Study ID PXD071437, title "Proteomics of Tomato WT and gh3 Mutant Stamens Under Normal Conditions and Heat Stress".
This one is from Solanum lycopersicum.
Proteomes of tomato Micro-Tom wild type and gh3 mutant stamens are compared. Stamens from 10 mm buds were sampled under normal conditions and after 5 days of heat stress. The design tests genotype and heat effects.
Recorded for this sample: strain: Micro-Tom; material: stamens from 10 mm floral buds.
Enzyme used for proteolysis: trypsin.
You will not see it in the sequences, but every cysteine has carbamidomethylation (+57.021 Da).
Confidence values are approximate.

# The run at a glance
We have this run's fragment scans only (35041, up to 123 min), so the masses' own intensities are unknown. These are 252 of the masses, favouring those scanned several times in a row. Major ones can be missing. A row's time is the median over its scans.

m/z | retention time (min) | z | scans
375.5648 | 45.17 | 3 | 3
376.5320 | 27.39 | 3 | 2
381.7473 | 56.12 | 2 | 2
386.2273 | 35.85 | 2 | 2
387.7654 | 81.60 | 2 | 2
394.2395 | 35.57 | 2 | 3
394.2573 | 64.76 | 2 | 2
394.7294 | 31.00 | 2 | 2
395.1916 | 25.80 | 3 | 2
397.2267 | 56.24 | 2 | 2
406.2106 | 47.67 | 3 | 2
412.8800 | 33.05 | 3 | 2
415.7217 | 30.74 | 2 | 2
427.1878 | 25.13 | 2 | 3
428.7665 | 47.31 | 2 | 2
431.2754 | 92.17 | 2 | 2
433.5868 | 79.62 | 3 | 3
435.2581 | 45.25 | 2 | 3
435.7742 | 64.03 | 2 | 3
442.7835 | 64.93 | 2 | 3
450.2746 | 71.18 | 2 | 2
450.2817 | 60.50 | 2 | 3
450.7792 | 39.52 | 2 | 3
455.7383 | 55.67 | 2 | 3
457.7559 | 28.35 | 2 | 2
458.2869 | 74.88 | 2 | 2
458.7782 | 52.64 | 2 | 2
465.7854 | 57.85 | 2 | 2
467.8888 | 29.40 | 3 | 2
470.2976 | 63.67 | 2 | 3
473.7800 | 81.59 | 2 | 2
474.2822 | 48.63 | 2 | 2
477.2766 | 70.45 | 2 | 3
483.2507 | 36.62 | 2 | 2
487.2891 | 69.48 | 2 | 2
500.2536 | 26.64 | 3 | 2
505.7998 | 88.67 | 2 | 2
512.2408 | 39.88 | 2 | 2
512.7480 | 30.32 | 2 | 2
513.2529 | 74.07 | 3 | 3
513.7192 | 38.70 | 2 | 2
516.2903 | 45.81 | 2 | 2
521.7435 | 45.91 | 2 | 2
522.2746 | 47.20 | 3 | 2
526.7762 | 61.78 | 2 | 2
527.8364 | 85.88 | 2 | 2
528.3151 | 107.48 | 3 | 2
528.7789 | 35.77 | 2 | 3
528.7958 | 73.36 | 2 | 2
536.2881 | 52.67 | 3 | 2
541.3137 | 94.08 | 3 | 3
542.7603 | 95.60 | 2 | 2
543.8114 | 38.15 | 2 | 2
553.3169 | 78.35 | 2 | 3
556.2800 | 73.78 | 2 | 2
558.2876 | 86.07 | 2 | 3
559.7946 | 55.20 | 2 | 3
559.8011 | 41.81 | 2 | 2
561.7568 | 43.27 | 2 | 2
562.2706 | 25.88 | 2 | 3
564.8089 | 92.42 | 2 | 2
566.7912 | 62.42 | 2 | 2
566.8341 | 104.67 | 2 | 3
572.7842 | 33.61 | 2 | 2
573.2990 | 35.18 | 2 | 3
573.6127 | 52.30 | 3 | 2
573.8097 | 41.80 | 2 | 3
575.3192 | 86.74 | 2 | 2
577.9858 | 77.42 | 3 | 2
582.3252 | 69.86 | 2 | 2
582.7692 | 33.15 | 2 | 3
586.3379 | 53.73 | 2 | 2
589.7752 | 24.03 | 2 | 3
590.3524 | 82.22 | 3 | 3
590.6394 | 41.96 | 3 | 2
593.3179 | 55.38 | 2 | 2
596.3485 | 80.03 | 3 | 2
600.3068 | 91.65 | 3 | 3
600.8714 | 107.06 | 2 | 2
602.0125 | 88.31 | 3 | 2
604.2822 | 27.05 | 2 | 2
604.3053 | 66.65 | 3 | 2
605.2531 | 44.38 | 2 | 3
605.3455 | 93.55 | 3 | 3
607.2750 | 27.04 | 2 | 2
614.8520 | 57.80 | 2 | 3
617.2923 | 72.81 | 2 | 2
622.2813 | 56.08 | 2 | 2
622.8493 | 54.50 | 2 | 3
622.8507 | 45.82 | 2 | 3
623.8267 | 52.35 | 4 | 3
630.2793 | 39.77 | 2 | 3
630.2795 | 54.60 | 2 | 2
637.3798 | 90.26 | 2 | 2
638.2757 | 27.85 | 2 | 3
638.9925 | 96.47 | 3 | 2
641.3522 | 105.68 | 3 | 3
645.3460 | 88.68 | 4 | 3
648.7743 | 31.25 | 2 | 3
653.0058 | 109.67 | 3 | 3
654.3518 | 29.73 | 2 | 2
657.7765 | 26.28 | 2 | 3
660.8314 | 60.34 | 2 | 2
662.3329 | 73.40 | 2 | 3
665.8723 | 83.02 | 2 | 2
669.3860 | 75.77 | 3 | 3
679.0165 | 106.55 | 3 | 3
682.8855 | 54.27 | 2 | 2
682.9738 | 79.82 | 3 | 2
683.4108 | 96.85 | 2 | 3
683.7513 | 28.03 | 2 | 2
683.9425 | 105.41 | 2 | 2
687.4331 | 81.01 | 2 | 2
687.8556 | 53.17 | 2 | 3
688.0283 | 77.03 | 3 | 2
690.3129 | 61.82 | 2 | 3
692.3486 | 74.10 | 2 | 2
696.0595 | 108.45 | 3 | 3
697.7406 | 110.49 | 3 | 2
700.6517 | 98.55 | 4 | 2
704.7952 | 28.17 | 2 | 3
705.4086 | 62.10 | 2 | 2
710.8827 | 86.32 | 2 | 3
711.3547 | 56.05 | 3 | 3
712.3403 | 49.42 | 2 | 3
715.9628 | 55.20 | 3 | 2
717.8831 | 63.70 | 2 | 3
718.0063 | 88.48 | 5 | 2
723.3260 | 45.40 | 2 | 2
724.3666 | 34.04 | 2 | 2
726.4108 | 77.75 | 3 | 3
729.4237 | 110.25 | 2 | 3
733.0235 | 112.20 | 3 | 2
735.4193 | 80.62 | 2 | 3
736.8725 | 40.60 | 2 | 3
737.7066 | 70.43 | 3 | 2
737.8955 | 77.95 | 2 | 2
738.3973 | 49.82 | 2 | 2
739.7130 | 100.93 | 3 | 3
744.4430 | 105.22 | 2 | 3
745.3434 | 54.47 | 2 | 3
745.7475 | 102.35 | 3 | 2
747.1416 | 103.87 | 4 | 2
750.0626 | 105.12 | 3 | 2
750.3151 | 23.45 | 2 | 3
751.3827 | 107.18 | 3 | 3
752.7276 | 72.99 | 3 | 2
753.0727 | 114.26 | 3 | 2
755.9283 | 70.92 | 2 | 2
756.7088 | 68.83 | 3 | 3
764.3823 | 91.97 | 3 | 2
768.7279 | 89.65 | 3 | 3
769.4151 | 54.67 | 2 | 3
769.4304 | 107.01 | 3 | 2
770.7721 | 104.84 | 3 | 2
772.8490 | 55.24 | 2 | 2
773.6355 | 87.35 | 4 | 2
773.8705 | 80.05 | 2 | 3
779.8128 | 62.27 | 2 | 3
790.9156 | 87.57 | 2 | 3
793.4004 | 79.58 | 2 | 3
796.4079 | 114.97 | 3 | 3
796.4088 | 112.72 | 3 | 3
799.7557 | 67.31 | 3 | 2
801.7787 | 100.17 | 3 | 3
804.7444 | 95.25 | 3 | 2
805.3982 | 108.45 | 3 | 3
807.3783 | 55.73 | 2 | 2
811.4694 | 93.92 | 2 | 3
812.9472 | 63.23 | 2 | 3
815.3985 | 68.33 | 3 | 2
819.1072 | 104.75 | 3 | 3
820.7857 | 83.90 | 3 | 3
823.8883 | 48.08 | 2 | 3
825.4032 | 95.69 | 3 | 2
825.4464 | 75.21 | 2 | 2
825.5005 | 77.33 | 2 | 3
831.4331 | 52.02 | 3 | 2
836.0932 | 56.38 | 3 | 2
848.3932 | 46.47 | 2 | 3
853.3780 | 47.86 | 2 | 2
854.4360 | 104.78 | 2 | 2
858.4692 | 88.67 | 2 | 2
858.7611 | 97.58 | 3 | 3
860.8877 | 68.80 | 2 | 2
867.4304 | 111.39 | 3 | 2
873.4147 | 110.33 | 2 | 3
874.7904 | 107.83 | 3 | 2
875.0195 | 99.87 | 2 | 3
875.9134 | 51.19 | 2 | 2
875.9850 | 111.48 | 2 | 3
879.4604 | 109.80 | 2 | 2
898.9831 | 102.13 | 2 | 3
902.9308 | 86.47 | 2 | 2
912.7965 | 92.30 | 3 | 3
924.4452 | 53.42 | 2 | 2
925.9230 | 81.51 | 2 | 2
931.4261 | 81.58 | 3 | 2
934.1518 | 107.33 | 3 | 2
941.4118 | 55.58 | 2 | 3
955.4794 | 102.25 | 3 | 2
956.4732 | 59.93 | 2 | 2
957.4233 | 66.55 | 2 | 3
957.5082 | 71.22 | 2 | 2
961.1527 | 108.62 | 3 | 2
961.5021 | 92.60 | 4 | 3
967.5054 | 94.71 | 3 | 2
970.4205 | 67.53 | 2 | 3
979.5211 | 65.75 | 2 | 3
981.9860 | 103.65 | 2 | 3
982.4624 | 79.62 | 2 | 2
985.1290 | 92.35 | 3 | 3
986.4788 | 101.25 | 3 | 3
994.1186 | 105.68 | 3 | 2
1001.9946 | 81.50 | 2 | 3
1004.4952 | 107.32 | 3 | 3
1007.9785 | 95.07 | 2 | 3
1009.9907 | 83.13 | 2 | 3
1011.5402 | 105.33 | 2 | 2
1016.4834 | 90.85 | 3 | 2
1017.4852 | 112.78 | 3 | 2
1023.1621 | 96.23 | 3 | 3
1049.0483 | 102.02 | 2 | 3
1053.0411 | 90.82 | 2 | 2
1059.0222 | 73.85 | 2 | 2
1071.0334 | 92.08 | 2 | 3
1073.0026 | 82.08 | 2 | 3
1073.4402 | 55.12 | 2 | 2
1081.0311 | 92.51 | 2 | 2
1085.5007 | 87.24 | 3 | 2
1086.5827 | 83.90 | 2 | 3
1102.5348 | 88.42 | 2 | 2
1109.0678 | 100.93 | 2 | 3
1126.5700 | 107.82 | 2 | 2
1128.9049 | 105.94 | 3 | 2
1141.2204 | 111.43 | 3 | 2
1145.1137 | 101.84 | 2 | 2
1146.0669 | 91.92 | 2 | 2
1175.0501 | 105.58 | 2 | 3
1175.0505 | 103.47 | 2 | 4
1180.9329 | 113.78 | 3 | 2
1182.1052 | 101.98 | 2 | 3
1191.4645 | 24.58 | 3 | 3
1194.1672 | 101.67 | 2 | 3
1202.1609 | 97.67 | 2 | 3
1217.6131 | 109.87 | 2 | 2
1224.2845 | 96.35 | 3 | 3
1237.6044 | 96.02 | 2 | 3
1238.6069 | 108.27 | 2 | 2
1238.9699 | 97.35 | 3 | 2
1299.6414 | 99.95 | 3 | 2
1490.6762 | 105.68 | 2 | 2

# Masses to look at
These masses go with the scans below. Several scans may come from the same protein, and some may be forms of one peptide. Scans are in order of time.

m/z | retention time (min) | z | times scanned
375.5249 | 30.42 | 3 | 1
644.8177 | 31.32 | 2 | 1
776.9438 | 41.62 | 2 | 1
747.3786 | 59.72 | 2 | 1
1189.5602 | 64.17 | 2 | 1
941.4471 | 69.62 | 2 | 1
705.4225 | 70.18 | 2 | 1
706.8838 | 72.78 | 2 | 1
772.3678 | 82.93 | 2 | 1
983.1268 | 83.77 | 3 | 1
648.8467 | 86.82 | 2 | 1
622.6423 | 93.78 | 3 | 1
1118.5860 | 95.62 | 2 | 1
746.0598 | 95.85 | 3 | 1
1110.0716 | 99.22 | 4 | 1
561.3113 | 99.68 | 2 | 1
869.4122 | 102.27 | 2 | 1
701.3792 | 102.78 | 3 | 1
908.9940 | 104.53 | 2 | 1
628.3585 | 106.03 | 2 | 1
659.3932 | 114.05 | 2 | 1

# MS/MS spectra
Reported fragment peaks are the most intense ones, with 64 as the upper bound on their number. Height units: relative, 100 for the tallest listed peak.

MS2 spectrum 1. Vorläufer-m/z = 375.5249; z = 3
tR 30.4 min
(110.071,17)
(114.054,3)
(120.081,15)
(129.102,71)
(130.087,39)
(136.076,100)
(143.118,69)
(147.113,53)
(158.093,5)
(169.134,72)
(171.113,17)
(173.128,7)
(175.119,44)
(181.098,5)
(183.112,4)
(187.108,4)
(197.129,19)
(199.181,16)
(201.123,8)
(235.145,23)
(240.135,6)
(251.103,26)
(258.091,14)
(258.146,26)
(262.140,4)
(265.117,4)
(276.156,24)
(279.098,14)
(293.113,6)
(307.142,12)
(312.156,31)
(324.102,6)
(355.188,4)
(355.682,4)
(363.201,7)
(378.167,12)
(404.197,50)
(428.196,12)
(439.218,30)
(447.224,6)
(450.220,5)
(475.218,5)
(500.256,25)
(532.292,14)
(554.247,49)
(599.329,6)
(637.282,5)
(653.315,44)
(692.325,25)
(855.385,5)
Fragment matches:
y(1) +K	147.113
y(2) +C	307.142
y(3) +P	404.197
y(4) +K	532.292
y(5) +C	692.325
y(6) +Y	855.385
y(6)++	428.196
b(2) +GL	171.113
y(1)-H2O	129.102
y(1)-NH3	130.087
a(2)	143.118
Imm-Y	136.076
Leading candidate: GLVYCKPCK (99%)
Protein: TTS protein (LOC101253046, A0A3Q7F4E3)

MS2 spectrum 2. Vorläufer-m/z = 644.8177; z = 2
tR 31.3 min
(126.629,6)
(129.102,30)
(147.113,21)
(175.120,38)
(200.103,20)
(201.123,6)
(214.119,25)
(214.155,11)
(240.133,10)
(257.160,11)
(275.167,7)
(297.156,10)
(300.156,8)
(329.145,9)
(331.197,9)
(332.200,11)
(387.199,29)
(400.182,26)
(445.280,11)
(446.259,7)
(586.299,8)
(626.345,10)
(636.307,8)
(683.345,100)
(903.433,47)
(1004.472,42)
Fragment matches:
y(1) +R	175.120
y(3) +PD	387.199
y(5) +AQ	586.299
y(6) +P	683.345
y(8) +GY	903.433
y(9) +T	1004.472
b(3) +VGG	214.119
a(2)	129.102
p-NH3++	636.307
int. AQ	200.103
int. PAQ	297.156
Leading candidate: VGGATGYPAQPDR (99%)
Protein: Derlin (LOC101266220, A0A3Q7GKZ5)

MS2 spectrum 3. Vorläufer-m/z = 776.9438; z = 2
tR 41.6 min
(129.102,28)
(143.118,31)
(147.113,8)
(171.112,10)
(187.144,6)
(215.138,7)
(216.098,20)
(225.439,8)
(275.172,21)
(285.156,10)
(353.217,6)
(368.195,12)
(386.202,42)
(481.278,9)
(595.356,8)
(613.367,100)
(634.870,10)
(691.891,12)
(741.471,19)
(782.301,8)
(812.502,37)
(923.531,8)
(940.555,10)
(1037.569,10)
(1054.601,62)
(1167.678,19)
Fragment matches:
y(1) +K	147.113
y(3) +GA	275.172
y(6) +PLQ	613.367
y(7) +K	741.471
y(8) +A	812.502
y(9) +Q	940.555
y(10) +N	1054.601
y(11) +L	1167.678
y(12)++ +T	634.870
y(13)++ +N	691.891
b(2) +GI	171.112
b(3) +N	285.156
b(4) +T	386.202
b(10)	1037.569
y(1)-H2O	129.102
y(9)-NH3	923.531
b(4)-H2O	368.195
b(5)-H2O	481.278
a(2)	143.118
int. TL-CO	187.144
int. TL	215.138
int. NT	216.098
Leading candidate: GINTLNQAKPLQGAK (99%)
Protein: TTS protein (LOC101253046, A0A3Q7F4E3)

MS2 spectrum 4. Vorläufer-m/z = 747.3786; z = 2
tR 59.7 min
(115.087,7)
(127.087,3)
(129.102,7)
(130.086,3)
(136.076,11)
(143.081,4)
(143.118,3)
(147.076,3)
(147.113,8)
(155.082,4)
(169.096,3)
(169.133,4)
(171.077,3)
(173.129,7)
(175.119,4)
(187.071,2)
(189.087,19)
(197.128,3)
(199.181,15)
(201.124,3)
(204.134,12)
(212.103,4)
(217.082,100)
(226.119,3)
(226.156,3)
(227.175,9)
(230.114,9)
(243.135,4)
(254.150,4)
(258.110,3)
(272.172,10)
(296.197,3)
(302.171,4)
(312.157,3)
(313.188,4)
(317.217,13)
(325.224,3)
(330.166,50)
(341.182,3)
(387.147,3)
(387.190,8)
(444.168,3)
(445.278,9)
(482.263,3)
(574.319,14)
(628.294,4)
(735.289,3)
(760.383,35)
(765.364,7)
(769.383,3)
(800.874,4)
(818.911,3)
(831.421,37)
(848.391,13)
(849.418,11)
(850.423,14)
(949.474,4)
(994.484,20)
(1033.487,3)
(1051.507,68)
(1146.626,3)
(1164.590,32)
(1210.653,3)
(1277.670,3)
Fragment matches:
y(1) +R	175.119
y(9)	1051.507
y(10) +I	1164.590
y(11) +L	1277.670
b(2) +ES	217.082
b(3) +L	330.166
y(9)-H2O	1033.487
b(3)-H2O	312.157
a(2)	189.087
a(3)	302.171
int. SL-CO	173.129
int. LI-CO	199.181
int. SL	201.124
int. LI	227.175
Imm-Y	136.076
Leading candidate: ESLIAISYSEPER (70%)
Protein: Uncharacterized protein (A0A3Q7F1T3), if the peptide is right

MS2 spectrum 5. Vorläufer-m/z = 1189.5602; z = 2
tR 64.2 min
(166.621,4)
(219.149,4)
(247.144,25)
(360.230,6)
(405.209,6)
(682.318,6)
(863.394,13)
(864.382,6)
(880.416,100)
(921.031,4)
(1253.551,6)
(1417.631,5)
Fragment matches:
y(4)	405.209
y(6) +NY	682.318
y(8) +PT	880.416
y(11) +CNV	1253.551
b(2) +VF	247.144
b(3) +L	360.230
y(8)-NH3	863.394
y(15)-H2O++	864.382
a(2)	219.149
Leading candidate: VFLVSSNNTYCNVPTNYNSGK (90%)
Protein: TTS protein (LOC101253046, A0A3Q7F4E3)

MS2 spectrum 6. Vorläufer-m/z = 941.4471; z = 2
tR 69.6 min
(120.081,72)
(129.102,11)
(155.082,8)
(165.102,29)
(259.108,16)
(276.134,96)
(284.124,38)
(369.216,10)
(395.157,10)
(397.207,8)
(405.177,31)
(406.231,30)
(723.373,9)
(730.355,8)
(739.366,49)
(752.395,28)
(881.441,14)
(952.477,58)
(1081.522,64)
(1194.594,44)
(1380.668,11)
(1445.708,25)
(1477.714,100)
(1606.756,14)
Fragment matches: no ion series assigned
Leading candidate: unassigned

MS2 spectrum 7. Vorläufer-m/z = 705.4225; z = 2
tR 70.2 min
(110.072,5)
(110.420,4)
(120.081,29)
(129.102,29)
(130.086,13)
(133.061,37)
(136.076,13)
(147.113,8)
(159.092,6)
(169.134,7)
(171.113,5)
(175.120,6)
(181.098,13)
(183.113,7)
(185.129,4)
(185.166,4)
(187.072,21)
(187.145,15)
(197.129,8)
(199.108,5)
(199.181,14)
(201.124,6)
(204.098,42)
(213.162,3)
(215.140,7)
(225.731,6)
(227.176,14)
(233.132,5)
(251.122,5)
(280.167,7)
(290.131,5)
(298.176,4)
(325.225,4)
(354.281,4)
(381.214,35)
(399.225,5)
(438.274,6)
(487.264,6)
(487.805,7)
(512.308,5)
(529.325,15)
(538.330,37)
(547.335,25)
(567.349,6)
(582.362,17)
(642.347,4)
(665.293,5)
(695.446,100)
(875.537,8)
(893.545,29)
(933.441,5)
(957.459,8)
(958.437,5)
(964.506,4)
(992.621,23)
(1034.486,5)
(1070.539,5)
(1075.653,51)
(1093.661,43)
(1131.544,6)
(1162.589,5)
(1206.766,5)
Fragment matches: no ion series assigned
Leading candidate: none found

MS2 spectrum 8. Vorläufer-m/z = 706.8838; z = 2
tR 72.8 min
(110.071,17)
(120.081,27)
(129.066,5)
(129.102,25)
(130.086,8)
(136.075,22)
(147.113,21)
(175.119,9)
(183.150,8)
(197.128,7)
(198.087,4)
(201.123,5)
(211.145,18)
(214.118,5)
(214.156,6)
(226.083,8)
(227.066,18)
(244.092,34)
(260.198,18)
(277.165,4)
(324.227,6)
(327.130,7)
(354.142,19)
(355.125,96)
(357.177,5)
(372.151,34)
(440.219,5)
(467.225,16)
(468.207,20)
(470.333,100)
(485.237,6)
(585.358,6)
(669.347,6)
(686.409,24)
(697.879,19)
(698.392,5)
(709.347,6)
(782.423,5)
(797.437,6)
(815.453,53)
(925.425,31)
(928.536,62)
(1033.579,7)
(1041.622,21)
Fragment matches:
y(1) +K	147.113
y(2) +L	260.198
y(4) +PL	470.333
y(5) +D	585.358
y(6) +T	686.409
y(7) +E	815.453
y(8) +L	928.536
y(9) +L	1041.622
b(2) +QD	244.092
b(3) +Q	372.151
b(4) +L	485.237
y(1)-H2O	129.102
y(1)-NH3	130.086
y(7)-H2O	797.437
b(2)-H2O	226.083
b(2)-NH3	227.066
b(3)-H2O	354.142
b(3)-NH3	355.125
b(4)-H2O	467.225
b(4)-NH3	468.207
b(6)-H2O	709.347
b(8)-H2O	925.425
p-H2O++	697.879
int. PL-CO	183.150
int. PL	211.145
int. PLL	324.227
int. DQL	357.177
Leading candidate: QDQLLETDPLLK (99%)
Protein: Thylakoid soluble phosphoprotein (LOC101259757, A0A3Q7H4H6)

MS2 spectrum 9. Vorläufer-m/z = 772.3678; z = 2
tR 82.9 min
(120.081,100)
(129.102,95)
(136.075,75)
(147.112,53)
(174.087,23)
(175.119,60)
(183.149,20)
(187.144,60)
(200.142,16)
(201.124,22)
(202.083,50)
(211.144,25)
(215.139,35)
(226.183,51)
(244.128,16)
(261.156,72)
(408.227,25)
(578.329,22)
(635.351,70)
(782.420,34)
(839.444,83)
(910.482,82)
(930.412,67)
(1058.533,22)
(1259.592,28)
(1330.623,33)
Fragment matches:
y(1) +K	147.112
y(2) +N	261.156
y(3) +F	408.227
y(5) +GL	578.329
y(6) +G	635.351
y(7) +F	782.420
y(8) +G	839.444
y(9) +A	910.482
b(2) +NS	202.083
y(1)-H2O	129.102
y(2)-NH3	244.128
a(2)	174.087
Imm-F	120.081
Leading candidate: NSNGGGFAGFGGLFNK (99%)
Protein: Thylakoid soluble phosphoprotein (LOC101259757, A0A3Q7H4H6)

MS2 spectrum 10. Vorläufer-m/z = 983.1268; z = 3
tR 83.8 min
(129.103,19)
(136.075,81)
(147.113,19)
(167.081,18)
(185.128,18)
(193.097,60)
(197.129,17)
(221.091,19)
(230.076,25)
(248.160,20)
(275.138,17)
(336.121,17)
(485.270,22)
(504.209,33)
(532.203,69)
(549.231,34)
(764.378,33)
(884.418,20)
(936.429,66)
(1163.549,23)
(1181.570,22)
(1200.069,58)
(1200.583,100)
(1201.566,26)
Fragment matches:
y(1) +K	147.113
y(2) +T	248.160
y(7)	764.378
y(9) +GD	936.429
y(12) +GAV	1163.549
y(23)++	1200.069
b(2) +GY	221.091
b(3) +D	336.121
b(5) +NV	549.231
y(1)-H2O	129.103
b(5)-NH3	532.203
a(2)	193.097
int. VP	197.129
int. DN	230.076
Imm-Y	136.075
Leading candidate: GYDNVPSTNLFDVTNFGAVGDGKTDDTK (90%)
Protein: Polygalacturonase (LOC101246713, A0A3Q7GBH1)

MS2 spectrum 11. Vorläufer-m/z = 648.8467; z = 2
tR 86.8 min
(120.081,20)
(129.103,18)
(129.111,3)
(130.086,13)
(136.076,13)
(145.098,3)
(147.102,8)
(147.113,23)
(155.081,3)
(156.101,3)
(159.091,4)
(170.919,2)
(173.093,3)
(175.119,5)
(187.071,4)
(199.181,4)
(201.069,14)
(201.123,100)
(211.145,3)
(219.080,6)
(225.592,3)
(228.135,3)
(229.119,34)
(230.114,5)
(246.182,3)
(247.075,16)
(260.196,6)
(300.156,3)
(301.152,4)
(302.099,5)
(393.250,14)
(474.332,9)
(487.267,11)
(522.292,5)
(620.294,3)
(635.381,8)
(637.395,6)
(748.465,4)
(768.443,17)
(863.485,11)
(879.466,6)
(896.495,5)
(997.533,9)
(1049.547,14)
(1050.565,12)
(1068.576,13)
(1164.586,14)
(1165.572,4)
Fragment matches:
y(1) +K	147.113
y(2) +L	260.196
y(4) +TI	474.332
y(5) +Y	637.395
y(6) +M	768.443
y(7) +Q	896.495
y(8) +T	997.533
y(9) +A	1068.576
b(2) +DI	229.119
b(3) +A	300.156
y(1)-H2O	129.103
y(1)-NH3	130.086
y(7)-NH3	879.466
y(9)-H2O	1050.565
a(2)	201.123
int. AT-CO	145.098
int. AT-H2O	155.081
int. AT	173.093
int. TQ	230.114
int. ATQ	301.152
Imm-Y	136.076
Leading candidate: DIATQMYTILK (99%)
Protein: EF-hand domain-containing protein (LOC101245749, A0A3Q7FWY8)
Apparently also in the isolation window: MDGEDLLEFVK (2+), giving y(2) 246.182, b(2) 247.075, y(3) 393.250, y(4) 522.292, y(5) 635.381, y(6) 748.465, y(7) 863.485, y(9) 1049.547, y(10) 1164.586

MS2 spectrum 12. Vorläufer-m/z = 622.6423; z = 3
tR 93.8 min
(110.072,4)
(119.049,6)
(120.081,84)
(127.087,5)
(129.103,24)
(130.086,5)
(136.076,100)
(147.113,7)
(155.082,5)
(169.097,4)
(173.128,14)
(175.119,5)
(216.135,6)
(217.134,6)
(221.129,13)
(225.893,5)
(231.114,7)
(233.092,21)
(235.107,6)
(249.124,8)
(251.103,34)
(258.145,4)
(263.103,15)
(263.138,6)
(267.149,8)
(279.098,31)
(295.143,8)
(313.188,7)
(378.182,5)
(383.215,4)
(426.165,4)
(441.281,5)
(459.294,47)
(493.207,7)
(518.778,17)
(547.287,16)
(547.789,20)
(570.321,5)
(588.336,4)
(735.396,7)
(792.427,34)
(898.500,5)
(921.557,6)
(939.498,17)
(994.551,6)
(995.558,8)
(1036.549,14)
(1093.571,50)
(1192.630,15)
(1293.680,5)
Fragment matches:
y(1) +K	147.113
y(4) +PSK	459.294
y(5) +E	588.336
y(6) +F	735.396
y(7) +G	792.427
y(8) +F	939.498
y(9) +P	1036.549
y(9)++	518.778
y(10) +G	1093.571
y(10)++	547.287
y(11) +V	1192.630
y(12) +T	1293.680
b(2) +YD	279.098
b(3) +F	426.165
y(1)-H2O	129.103
y(1)-NH3	130.086
y(4)-H2O	441.281
y(5)-H2O	570.321
a(2)	251.103
int. GP-CO	127.087
int. GP	155.082
int. SK	216.135
int. FT-CO	221.129
int. FT-H2O	231.114
int. DF-CO	235.107
int. FT	249.124
int. TVG	258.145
int. DF	263.103
int. FF-CO	267.149
int. FF	295.143
int. PSK	313.188
Imm-F	120.081
Imm-Y	136.076
y(10)++ isotope	547.789
Leading candidate: YDFFTVGPFGFEPSKK (99%)
Protein: TTS protein (LOC101253046, A0A3Q7F4E3)

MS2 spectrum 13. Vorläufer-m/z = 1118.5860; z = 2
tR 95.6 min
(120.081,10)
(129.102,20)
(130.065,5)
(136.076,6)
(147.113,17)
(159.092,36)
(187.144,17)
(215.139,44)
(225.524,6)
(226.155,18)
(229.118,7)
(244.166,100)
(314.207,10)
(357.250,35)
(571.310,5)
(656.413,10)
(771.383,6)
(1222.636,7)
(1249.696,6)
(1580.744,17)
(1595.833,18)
Fragment matches:
y(1) +K	147.113
y(2) +P	244.166
y(3) +L	357.250
y(5) +WI	656.413
y(10)	1249.696
b(2) +TL	215.139
b(3) +V	314.207
b(5) +EQ	571.310
b(7) +AE	771.383
b(14)	1580.744
y(1)-H2O	129.102
y(2)-H2O	226.155
a(2)	187.144
int. VE	229.118
Imm-F	120.081
Imm-W	159.092
Leading candidate: TLVEQAETDKNGFFWILPK (99%)
Protein: TTS protein (LOC101253046, A0A3Q7F4E3)

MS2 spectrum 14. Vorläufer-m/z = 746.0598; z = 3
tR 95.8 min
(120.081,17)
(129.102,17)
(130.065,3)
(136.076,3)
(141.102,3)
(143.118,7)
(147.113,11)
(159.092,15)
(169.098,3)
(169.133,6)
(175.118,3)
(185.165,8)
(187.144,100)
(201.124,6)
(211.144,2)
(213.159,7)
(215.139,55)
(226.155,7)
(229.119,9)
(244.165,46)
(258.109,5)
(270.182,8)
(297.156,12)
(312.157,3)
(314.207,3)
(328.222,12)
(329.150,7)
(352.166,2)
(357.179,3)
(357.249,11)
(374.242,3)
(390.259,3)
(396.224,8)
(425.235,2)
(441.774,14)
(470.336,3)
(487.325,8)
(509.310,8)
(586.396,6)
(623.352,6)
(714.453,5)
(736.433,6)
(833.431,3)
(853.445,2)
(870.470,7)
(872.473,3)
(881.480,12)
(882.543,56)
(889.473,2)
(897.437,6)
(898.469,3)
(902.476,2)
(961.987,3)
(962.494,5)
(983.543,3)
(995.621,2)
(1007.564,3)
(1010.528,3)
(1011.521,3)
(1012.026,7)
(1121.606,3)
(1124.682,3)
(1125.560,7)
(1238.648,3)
The same neutral mass as scan 13, at another charge and at about the same time. Shared peaks include scan 13's b(2), b(3), y(1), y(2) and y(3).
Fragment matches:
y(1) +K	147.113
y(2) +P	244.165
y(3) +L	357.249
y(4) +I	470.336
y(8)	1007.564
y(9) +N	1121.606
y(14)++	833.431
y(16)++ +EQ	961.987
y(17)++ +V	1011.521
b(2) +TL	215.139
b(3) +V	314.207
y(1)-H2O	129.102
y(2)-H2O	226.155
b(4)-H2O	425.235
a(2)	187.144
int. LV-CO	185.165
int. VE-CO	201.124
int. LP	211.144
int. LV	213.159
int. VE	229.119
int. EQ	258.109
int. GFF	352.166
int. VEQ	357.179
Imm-F	120.081
Imm-W	159.092
y(16)++ isotope	962.494
Leading candidate: TLVEQAETDKNGFFWILPK (99%)
Protein: TTS protein (LOC101253046, A0A3Q7F4E3)

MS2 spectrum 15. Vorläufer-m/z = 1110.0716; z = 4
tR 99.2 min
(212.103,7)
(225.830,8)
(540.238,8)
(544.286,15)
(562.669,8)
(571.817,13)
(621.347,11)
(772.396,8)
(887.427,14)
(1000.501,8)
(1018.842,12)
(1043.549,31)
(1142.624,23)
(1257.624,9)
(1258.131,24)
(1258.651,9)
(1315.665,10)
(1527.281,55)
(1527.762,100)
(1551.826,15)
Fragment matches: no ion series assigned
Leading candidate: unassigned

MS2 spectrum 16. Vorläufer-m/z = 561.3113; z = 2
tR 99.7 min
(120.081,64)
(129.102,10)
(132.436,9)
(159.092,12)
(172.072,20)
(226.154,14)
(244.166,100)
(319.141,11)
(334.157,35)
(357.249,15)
Fragment matches:
y(2) +PK	244.166
y(3) +L	357.249
b(2) +NG	172.072
b(3) +F	319.141
y(1)-H2O	129.102
y(2)-H2O	226.154
int. FW	334.157
Imm-F	120.081
Imm-W	159.092
Leading candidate: NGFFWILPK (99%)
Protein: TTS protein (LOC101253046, A0A3Q7F4E3)

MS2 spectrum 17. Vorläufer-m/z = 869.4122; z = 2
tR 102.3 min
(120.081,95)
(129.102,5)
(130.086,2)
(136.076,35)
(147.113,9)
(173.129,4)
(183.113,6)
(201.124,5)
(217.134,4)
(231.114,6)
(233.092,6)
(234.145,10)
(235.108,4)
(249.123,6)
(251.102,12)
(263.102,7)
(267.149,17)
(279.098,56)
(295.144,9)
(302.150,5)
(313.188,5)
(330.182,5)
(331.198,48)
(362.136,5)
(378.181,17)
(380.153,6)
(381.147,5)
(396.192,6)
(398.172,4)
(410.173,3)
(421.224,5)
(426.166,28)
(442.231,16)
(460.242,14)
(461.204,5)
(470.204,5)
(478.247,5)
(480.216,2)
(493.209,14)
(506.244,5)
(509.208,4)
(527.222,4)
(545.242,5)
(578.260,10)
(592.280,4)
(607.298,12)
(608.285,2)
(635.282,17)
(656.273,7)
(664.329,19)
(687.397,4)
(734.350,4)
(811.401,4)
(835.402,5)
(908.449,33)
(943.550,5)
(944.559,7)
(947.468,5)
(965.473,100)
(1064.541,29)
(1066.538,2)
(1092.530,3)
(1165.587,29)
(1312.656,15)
Compared with scan 12, the neutral mass is about 128.10 Da lighter. Recurring here: scan 12's b(2), b(3) and y(1). Moved by the same mass: scan 12's y(4) to 331.198 (y(3) here), y(5) to 460.242 (y(4) here), y(7) to 664.329 (y(6) here), y(8) to 811.401 (y(7) here), y(9) to 908.449 (y(8) here).
Fragment matches:
y(1) +K	147.113
y(2) +S	234.145
y(3) +P	331.198
y(4) +E	460.242
y(6) +GF	664.329
y(7) +F	811.401
y(8) +P	908.449
y(9) +G	965.473
y(10) +V	1064.541
y(11) +T	1165.587
y(12) +F	1312.656
b(2) +YD	279.098
b(3) +F	426.166
y(1)-H2O	129.102
y(1)-NH3	130.086
y(3)-H2O	313.188
y(4)-H2O	442.231
y(9)-H2O	947.468
b(5)-H2O	656.273
a(2)	251.102
a(3)	398.172
int. TV-CO	173.129
int. TV-H2O	183.113
int. TV	201.124
int. FT-H2O	231.114
int. DF-CO	235.108
int. FT	249.123
int. DF	263.102
int. FF-CO	267.149
int. FF	295.144
int. GPF	302.150
int. FFT-H2O	378.181
int. FFT	396.192
int. DFF	410.173
int. FEPS	461.204
int. PFGFE	578.260
Imm-F	120.081
Imm-Y	136.076
Leading candidate: YDFFTVGPFGFEPSK (99%)
Protein: TTS protein (LOC101253046, A0A3Q7F4E3)

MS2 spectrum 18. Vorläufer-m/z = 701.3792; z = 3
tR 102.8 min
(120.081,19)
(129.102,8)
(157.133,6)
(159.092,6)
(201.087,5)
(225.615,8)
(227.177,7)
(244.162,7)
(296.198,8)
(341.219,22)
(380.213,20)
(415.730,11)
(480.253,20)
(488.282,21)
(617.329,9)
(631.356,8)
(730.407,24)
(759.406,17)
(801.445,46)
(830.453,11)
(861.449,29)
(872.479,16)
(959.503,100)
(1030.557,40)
Fragment matches:
y(4)	488.282
y(5) +E	617.329
y(6) +I	730.407
y(7) +A	801.445
y(8) +A	872.479
y(10) +AS	1030.557
b(5)	631.356
b(6) +Q	759.406
b(6)++	380.213
b(7) +A	830.453
b(7)++	415.730
b(8) +E	959.503
b(8)++	480.253
int. AE	201.087
Leading candidate: RYPTLQAEIASAAIEALER (95%)
Protein: Dynamin-related protein 1E (LOC101258089, A0A3Q7HRJ7)

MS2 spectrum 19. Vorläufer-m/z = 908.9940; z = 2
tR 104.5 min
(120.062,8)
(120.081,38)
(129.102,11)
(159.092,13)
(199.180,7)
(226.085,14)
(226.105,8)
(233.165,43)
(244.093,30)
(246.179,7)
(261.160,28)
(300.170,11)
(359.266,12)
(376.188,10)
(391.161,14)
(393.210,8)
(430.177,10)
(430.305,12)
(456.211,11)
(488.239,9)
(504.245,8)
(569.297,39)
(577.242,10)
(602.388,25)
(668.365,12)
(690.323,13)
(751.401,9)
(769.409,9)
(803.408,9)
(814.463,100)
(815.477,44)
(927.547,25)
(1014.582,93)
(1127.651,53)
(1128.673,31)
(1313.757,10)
Fragment matches:
y(2) +VK	246.179
y(3) +L	359.266
y(4) +A	430.305
y(6) +TA	602.388
y(8) +PD	814.463
y(9) +L	927.547
y(10) +S	1014.582
y(11) +L	1127.651
y(12) +W	1313.757
b(2) +LF	261.160
b(3) +D	376.188
b(4) +Q	504.245
b(5) +W	690.323
b(6) +L	803.408
y(1)-H2O	129.102
a(2)	233.165
int. DQ	244.093
int. WL	300.170
int. FDQ	391.161
int. PDTAA	456.211
int. PDTAAL	569.297
int. FDQW	577.242
Imm-F	120.081
Imm-W	159.092
Leading candidate: LFDQWLSLPDTAALVK (99%)
Protein: EF-hand domain-containing protein (LOC101245749, A0A3Q7FWY8)

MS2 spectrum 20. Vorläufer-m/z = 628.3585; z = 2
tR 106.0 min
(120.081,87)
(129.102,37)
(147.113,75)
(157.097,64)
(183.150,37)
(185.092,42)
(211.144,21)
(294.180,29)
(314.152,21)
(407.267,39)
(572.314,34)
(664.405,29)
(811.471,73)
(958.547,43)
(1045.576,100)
Fragment matches:
y(1) +K	147.113
y(2) +F	294.180
y(3) +L	407.267
y(6) +SAV	664.405
y(7) +F	811.471
y(8) +F	958.547
y(9) +S	1045.576
b(2) +LP	211.144
y(1)-H2O	129.102
a(2)	183.150
int. PS-CO	157.097
int. PS	185.092
Imm-F	120.081
Leading candidate: LPSFFSAVLFK (99%)
Protein: EF-hand domain-containing protein (LOC101245749, A0A3Q7FWY8)

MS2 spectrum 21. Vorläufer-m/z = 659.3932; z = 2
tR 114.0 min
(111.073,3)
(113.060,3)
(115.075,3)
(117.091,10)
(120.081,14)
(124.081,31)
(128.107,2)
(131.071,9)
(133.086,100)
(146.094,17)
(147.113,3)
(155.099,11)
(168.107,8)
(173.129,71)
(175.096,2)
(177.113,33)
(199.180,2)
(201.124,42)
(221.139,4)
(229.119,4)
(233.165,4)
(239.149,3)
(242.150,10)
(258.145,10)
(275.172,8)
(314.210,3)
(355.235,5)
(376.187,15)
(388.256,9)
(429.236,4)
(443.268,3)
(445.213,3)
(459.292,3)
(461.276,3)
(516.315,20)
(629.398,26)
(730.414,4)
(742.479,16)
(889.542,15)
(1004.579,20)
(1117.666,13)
Fragment matches:
y(1) +K	147.113
y(2) +Q	275.172
y(3) +L	388.256
y(4) +A	459.292
y(5) +G	516.315
y(6) +L	629.398
y(7) +I	742.479
y(8) +F	889.542
y(9) +D	1004.579
y(10) +L	1117.666
b(2) +SL	201.124
b(3) +L	314.210
b(4) +D	429.236
y(2)-NH3	258.145
a(2)	173.129
int. LD	229.119
int. LQ	242.150
int. ILGA	355.235
int. LDF	376.187
Imm-F	120.081
Leading candidate: SLLDFILGALQK (99%)
Protein: Thylakoid soluble phosphoprotein (LOC101259757, A0A3Q7H4H6)

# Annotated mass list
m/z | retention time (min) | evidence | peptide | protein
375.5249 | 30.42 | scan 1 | GLVYCKPCK | TTS protein (A0A3Q7F4E3)
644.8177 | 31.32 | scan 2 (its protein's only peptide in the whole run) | VGGATGYPAQPDR | Derlin (A0A3Q7GKZ5) (rests on one peptide)
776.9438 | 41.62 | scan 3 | GINTLNQAKPLQGAK | TTS protein (A0A3Q7F4E3)
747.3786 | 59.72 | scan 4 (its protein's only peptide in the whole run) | ESLIAISYSEPER (uncertain) | Uncharacterized protein (A0A3Q7F1T3), if the peptide is right (rests on one peptide)
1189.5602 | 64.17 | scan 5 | VFLVSSNNTYCNVPTNYNSGK | TTS protein (A0A3Q7F4E3)
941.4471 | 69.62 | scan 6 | no label | -
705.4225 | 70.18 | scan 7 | no label | -
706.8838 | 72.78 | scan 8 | QDQLLETDPLLK | Thylakoid soluble phosphoprotein (A0A3Q7H4H6)
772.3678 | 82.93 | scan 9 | NSNGGGFAGFGGLFNK | Thylakoid soluble phosphoprotein (A0A3Q7H4H6)
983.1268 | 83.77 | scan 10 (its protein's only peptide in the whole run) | GYDNVPSTNLFDVTNFGAVGDGKTDDTK | Polygalacturonase (A0A3Q7GBH1) (rests on one peptide)
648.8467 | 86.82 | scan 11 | DIATQMYTILK | EF-hand domain-containing protein (A0A3Q7FWY8)
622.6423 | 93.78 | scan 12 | YDFFTVGPFGFEPSKK | TTS protein (A0A3Q7F4E3)
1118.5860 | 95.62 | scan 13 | TLVEQAETDKNGFFWILPK | TTS protein (A0A3Q7F4E3)
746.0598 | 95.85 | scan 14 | TLVEQAETDKNGFFWILPK | TTS protein (A0A3Q7F4E3)
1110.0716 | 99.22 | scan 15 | no label | -
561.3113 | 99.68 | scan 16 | NGFFWILPK | TTS protein (A0A3Q7F4E3)
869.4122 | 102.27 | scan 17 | YDFFTVGPFGFEPSK | TTS protein (A0A3Q7F4E3)
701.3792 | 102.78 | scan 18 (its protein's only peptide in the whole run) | RYPTLQAEIASAAIEALER | Dynamin-related protein 1E (A0A3Q7HRJ7) (rests on one peptide)
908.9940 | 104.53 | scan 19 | LFDQWLSLPDTAALVK | EF-hand domain-containing protein (A0A3Q7FWY8)
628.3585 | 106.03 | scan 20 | LPSFFSAVLFK | EF-hand domain-containing protein (A0A3Q7FWY8)
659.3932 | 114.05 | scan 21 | SLLDFILGALQK | Thylakoid soluble phosphoprotein (A0A3Q7H4H6)

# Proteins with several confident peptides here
- Scans 1, 3, 5, 12, 13, 14, 16 and 17: 7 peptides of TTS protein (LOC101253046, A0A3Q7F4E3). These scans cover residues 108-116, 119-133, 144-162, 174-194 and 225-240 of its 246 residues.
- Scans 8, 9 and 21: 3 peptides of Thylakoid soluble phosphoprotein (LOC101259757, A0A3Q7H4H6). These scans cover residues 41-64 and 89-104 of its 106 residues.
- Scans 11, 19 and 20: 3 peptides of EF-hand domain-containing protein (LOC101245749, A0A3Q7FWY8). These scans cover residues 37-52, 178-188 and 216-226 of its 539 residues.